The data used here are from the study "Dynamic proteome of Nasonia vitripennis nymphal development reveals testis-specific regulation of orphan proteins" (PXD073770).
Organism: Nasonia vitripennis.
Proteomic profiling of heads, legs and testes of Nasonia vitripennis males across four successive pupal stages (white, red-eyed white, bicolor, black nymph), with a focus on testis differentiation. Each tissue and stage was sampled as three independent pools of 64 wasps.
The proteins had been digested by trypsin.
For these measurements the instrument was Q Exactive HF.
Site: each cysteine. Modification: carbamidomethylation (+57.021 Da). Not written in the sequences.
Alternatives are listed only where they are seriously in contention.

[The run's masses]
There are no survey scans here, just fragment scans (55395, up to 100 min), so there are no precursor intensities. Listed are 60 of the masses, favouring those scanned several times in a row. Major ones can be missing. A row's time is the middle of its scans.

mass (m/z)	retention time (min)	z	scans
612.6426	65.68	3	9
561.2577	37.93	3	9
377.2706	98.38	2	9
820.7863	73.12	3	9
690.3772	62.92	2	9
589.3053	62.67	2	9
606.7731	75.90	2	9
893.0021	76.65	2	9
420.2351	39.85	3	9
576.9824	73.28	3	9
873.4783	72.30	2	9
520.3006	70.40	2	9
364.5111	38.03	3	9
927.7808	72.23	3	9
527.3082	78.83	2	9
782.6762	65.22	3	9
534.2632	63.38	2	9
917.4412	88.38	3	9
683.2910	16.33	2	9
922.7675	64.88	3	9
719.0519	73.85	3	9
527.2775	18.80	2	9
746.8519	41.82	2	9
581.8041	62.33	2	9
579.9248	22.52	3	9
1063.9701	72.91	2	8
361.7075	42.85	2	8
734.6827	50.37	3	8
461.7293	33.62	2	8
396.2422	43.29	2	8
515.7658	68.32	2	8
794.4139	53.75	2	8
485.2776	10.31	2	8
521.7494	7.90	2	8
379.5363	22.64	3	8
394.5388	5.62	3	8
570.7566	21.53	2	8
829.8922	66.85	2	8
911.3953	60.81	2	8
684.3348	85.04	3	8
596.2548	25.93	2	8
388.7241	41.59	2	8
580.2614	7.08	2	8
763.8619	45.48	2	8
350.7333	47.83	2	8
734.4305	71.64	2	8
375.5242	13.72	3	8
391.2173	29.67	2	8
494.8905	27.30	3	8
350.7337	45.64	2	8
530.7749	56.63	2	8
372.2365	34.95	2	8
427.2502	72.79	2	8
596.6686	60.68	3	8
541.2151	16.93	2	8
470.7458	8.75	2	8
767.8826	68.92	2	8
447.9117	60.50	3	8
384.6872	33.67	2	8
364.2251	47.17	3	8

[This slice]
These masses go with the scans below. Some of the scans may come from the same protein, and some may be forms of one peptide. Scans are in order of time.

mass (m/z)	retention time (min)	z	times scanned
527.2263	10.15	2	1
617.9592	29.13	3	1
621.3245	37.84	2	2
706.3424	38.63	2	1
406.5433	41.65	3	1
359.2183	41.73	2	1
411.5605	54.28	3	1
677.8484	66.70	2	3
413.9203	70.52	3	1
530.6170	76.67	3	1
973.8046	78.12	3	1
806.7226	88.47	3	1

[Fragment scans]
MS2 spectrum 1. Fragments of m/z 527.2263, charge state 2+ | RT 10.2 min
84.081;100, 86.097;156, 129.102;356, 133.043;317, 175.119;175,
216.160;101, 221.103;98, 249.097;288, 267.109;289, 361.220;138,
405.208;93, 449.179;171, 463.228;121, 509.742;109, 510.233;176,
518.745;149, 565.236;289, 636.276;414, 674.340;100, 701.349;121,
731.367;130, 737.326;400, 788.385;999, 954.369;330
Sequences that fit: {"VGCTACTER": 0.99}
From: Ubiquitin carboxyl-terminal hydrolase (100123526, A0A7M7LMN9)
Marked peaks:
ion	m/z
y1+	175.119
y3+	405.208
y4+	565.236
y5+	636.276
y6+	737.326
y7++	449.179
y8+	954.369
a2+	129.102
Imm-C(cam)	133.043
Likely interfering peptide: EHGGPTDSVR (2+), giving b2+ 267.109, y3+ 361.220, y6+ 674.340, y7+ 731.367, y8+ 788.385

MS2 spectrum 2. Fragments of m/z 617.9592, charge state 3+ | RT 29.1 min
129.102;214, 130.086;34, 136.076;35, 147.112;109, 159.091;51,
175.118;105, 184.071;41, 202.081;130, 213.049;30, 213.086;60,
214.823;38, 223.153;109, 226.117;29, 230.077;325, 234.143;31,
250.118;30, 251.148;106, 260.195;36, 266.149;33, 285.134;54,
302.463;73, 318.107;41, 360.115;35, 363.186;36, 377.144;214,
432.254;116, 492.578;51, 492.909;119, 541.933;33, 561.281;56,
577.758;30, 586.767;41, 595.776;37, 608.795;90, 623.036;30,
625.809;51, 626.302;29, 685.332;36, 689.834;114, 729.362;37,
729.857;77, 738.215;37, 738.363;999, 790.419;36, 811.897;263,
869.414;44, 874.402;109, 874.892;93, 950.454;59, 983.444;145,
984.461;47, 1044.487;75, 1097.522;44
Sequences that fit: {"NDFPQESSRPFDKER": 0.99}
From: 3-oxoacyl-[acyl-carrier-protein] synthase (100121061, A0A7M7G554)
Marked peaks:
ion	m/z
y1+	175.118
y3+	432.254
y9++	561.281
y10++	625.809
y11++	689.834
y12++	738.363
y12+++	492.578
y13++	811.897
y14++	869.414
b2+	230.077
b3+	377.144
y12-H2O++	729.362
y12-NH3++	729.857
b2-NH3+	213.049
b3-NH3+	360.115
a2+	202.081
PQ internal	226.117

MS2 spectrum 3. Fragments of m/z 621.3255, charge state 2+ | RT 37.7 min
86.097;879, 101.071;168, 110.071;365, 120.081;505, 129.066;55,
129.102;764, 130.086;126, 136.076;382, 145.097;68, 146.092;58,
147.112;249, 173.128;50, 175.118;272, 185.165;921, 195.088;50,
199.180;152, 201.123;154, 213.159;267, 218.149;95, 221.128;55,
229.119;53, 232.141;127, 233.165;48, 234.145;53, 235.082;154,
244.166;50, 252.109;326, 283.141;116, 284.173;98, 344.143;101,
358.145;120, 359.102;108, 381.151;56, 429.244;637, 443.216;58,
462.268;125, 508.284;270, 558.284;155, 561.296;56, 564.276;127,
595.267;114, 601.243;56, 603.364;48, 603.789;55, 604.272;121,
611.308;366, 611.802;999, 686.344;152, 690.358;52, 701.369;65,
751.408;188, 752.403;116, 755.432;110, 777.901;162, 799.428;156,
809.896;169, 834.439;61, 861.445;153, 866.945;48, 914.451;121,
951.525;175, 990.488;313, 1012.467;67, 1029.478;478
Sequences that fit: {"VLDDLQEPGQK": 0.99}
From: Ubiquitin carboxyl-terminal hydrolase (100123526, A0A7M7LMN9)
Marked peaks:
ion	m/z
y1+	147.112
y4+	429.244
y5+	558.284
y6+	686.344
y7+	799.428
y8+	914.451
y9+	1029.478
b2+	213.159
b4+	443.216
y1-H2O+	129.102
y1-NH3+	130.086
a2+	185.165
PGQ internal	283.141
LDD internal	344.143
Imm-L/I	86.097
Imm-Q	101.071

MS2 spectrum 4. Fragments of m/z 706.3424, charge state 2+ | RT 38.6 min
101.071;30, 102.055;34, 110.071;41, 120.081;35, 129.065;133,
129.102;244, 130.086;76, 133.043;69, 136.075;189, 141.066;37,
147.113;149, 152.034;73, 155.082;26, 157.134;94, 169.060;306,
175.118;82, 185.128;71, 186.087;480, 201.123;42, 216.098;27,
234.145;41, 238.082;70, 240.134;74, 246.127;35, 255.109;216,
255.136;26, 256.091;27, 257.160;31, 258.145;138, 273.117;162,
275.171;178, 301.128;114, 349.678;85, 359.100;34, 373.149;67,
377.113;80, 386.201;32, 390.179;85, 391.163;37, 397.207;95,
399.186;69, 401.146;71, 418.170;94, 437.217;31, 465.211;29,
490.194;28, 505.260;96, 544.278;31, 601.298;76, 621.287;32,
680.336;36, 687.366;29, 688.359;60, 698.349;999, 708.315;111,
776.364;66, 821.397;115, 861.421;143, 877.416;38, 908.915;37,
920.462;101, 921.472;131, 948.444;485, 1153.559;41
Sequences that fit: unassigned

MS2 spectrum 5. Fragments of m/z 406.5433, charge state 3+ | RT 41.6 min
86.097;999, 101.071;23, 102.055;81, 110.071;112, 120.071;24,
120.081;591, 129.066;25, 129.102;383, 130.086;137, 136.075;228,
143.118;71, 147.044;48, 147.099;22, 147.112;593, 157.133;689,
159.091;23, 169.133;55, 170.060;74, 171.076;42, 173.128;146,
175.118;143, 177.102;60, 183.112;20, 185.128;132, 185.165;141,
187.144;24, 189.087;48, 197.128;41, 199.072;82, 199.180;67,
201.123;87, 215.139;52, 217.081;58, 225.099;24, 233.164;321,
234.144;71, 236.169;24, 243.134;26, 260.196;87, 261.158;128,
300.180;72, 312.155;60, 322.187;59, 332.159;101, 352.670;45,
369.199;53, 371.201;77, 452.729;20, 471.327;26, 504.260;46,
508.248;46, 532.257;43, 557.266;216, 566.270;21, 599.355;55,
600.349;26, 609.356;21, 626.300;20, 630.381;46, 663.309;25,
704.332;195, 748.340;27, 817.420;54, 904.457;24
Sequences that fit: {"AIESLFGEHSK": 0.99}
From: 3-oxoacyl-[acyl-carrier-protein] synthase (100121061, A0A7M7G554)
Marked peaks:
ion	m/z
y1+	147.112
y2+	234.144
y3+	371.201
y5+	557.266
y6+	704.332
y6++	352.670
y7+	817.420
y8+	904.457
y8++	452.729
b2+	185.128
y1-H2O+	129.102
y1-NH3+	130.086
y3-H2O++	177.102
y9-H2O++	508.248
a2+	157.133
SL-CO internal	173.128
SL-H2O internal	183.112
ES-CO internal	189.087
ES-H2O internal	199.072
SL internal	201.123
IE-CO internal	215.139
ES internal	217.081
HS internal	225.099
LF-CO internal	233.164
IE internal	243.134
LF internal	261.158
Imm-L/I	86.097
Imm-E	102.055
Imm-H	110.071
Imm-F	120.081

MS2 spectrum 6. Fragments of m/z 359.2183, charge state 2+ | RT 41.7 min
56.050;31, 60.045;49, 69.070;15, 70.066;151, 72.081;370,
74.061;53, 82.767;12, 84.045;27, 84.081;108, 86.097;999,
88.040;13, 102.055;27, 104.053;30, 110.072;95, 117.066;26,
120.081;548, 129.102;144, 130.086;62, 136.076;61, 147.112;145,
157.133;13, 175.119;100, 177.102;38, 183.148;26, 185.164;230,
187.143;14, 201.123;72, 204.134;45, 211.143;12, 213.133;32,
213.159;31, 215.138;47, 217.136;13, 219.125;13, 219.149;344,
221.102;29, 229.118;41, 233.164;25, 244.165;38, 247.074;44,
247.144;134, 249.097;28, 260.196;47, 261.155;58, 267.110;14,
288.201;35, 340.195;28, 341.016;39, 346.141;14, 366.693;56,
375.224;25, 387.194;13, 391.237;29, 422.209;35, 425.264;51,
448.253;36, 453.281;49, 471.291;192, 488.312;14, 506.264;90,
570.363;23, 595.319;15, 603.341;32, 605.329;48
Sequences that fit: {"FVLPGGK": 0.95}
From: Ubiquitin carboxyl-terminal hydrolase (100123526, A0A7M7LMN9)
Marked peaks:
ion	m/z
y1+	147.112
y2+	204.134
y3+	261.155
y5+	471.291
y6+	570.363
b2+	247.144
y1-H2O+	129.102
y1-NH3+	130.086
y4-H2O+	340.195
a2+	219.149
LP-CO internal	183.148
VL-CO internal	185.164
LP internal	211.143
VL internal	213.159
Imm-P	70.066
Imm-V	72.081
Imm-K-NH3	84.081
Imm-L/I	86.097
Imm-F	120.081

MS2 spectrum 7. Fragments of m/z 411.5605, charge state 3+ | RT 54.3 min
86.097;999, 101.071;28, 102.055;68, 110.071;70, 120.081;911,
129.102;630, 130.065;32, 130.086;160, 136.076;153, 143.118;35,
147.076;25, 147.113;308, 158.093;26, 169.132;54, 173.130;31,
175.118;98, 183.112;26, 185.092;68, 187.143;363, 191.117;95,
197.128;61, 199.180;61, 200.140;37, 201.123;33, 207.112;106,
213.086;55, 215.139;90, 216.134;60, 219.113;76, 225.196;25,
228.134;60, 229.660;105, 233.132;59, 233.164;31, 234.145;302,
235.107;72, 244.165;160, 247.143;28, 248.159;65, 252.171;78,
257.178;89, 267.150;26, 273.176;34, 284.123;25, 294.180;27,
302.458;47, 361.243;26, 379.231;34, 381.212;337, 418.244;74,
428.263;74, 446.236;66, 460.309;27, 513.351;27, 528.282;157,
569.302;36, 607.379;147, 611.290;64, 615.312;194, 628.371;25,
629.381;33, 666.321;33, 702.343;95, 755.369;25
Sequences that fit: {"IKAFASSFFSK": 0.99}
From: Uncharacterized protein (100679543, A0A7M7GCY3)
Marked peaks:
ion	m/z
y1+	147.113
y2+	234.145
y3+	381.212
y4+	528.282
y5+	615.312
y6+	702.343
y1-H2O+	129.102
y1-NH3+	130.086
y2-H2O+	216.134
y7-H2O+	755.369
AF-CO internal	191.117
KA internal	200.140
SF-CO internal	207.112
AF internal	219.113
SF internal	235.107
KAFA internal	418.244
Imm-L/I	86.097
Imm-F	120.081

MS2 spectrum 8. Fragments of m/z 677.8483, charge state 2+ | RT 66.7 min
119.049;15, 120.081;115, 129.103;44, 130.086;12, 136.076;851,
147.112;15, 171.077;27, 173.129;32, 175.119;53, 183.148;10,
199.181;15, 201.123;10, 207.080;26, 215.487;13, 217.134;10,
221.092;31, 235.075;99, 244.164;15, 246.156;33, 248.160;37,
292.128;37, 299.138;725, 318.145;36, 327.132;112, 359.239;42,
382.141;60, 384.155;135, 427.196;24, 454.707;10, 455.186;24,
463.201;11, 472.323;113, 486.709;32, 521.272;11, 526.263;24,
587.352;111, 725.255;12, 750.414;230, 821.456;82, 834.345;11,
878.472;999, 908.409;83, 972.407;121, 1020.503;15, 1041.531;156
Sequences that fit: no reliable match

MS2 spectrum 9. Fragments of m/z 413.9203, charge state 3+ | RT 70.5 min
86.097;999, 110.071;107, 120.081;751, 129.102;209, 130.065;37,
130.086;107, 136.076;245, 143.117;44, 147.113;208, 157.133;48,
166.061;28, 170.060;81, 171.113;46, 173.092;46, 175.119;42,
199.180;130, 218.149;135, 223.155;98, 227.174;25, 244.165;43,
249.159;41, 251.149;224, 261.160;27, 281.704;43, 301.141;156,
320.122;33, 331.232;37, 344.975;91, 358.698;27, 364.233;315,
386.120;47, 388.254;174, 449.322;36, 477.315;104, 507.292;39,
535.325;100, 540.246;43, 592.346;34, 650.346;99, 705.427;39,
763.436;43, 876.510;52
Sequences that fit: {"IIHIIDFGLAK": 0.99}
From: non-specific serine/threonine protein kinase (A0A7M7ISR3)
Marked peaks:
ion	m/z
y1+	147.113
y2+	218.149
y3+	331.232
y4+	388.254
y5+	535.325
y6+	650.346
y7+	763.436
y8+	876.510
y9++	507.292
b2+	227.174
b3+	364.233
b4+	477.315
b6+	705.427
y1-H2O+	129.102
y1-NH3+	130.086
a2+	199.180
a4+	449.322
GL-CO internal	143.117
GL internal	171.113
IH-CO internal	223.155
IH internal	251.149
DFG internal	320.122
Imm-L/I	86.097
Imm-H	110.071
Imm-F	120.081

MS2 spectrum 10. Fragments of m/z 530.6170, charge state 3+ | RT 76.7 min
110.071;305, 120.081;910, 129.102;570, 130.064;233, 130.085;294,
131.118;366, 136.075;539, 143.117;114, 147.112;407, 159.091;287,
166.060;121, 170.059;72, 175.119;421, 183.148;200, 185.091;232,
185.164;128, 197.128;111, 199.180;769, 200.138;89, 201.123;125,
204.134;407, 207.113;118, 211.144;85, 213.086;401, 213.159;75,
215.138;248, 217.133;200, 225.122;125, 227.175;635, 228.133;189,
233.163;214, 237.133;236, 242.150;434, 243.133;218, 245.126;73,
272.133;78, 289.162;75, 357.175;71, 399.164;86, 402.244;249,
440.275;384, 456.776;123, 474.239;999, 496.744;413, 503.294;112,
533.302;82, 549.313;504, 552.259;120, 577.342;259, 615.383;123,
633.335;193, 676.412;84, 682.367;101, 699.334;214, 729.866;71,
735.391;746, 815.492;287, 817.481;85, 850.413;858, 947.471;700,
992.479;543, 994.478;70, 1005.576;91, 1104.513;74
Sequences that fit: no peptide assigned

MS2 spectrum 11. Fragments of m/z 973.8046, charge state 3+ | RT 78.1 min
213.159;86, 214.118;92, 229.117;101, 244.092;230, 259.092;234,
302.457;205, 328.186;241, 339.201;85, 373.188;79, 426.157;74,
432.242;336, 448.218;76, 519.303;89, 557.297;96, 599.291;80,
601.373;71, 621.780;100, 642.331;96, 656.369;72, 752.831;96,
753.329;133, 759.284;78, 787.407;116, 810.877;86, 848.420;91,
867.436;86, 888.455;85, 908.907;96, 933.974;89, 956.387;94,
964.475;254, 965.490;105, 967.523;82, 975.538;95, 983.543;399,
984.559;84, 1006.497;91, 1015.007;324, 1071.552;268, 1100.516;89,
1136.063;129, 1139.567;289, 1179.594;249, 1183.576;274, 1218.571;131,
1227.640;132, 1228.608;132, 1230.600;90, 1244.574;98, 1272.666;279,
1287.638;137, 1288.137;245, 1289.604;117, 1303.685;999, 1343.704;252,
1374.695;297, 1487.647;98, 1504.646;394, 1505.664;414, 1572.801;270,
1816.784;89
Sequences that fit: {"DAGTDTSEITYVNAHATSTPLGDAIELR picked at isotope +1": 0.90}
From: 3-oxoacyl-[acyl-carrier-protein] synthase (100121061, A0A7M7G554)
Marked peaks:
ion	m/z
y5+	601.373
y9+	983.543
y12+	1272.666
y13+	1343.704
y18++	964.475
y19++	1015.007
y20++	1071.552
y21++	1136.063
y22++	1179.594
y24++	1287.638
b3+	244.092
y19-NH3++	1006.497
b8-H2O+	759.284
b18-H2O+	1816.784
b18-H2O++	908.907
YVNA internal	448.218
y24++ isotope	1288.137

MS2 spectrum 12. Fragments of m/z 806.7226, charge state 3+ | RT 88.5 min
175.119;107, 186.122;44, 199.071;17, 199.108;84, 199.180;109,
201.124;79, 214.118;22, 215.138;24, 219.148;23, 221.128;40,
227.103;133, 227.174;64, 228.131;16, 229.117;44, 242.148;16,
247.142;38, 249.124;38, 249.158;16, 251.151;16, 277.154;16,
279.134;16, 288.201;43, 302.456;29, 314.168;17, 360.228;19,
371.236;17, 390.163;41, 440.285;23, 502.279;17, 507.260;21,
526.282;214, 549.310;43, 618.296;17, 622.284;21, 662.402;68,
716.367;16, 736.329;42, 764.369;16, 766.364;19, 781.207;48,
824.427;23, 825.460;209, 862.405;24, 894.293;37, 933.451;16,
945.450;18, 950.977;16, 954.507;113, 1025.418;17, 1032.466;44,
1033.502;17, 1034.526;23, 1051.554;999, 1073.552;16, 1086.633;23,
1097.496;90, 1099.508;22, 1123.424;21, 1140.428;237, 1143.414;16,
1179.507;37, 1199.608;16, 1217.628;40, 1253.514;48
Sequences that fit: no peptide assigned
Some peaks fit a peptide that may have been co-isolated: VFIM[+15.9949]DNCEDLIPEYLNFIR (3+), giving y1+ 175.119, b2+ 247.142, y2+ 288.201, b3+ 360.228, b4+ 507.260, y4+ 549.310, y5+ 662.402, b6+ 736.329, y6+ 825.460, y7+ 954.507, y8+ 1051.554, b9+ 1140.428, b10+ 1253.514

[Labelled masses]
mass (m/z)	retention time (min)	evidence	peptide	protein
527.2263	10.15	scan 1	VGCTACTER	Ubiquitin carboxyl-terminal hydrolase (A0A7M7LMN9)
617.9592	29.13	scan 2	NDFPQESSRPFDKER	3-oxoacyl-[acyl-carrier-protein] synthase (A0A7M7G554)
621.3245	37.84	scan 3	VLDDLQEPGQK	Ubiquitin carboxyl-terminal hydrolase (A0A7M7LMN9)
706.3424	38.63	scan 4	unlabelled	-
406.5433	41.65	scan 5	AIESLFGEHSK	3-oxoacyl-[acyl-carrier-protein] synthase (A0A7M7G554)
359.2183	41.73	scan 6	FVLPGGK	Ubiquitin carboxyl-terminal hydrolase (A0A7M7LMN9)
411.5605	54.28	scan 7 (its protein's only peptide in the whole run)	IKAFASSFFSK	Uncharacterized protein (A0A7M7GCY3) (rests on one peptide)
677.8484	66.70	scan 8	unlabelled	-
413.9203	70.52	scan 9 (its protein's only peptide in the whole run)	IIHIIDFGLAK	non-specific serine/threonine protein kinase (A0A7M7ISR3) (rests on one peptide)
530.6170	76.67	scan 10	unlabelled	-
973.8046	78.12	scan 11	DAGTDTSEITYVNAHATSTPLGDAIELR picked at isotope +1	3-oxoacyl-[acyl-carrier-protein] synthase (A0A7M7G554)
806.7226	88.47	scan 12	unlabelled	-

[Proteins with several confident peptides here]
- Scans 1, 3 and 6: 3 peptides of Ubiquitin carboxyl-terminal hydrolase (100123526, A0A7M7LMN9). These scans cover residues 219-236 and 732-740 of its 917 residues.
- Scans 2, 5 and 11: 3 peptides of 3-oxoacyl-[acyl-carrier-protein] synthase (100121061, A0A7M7G554). These scans cover residues 249-263 and 326-364 of its 453 residues.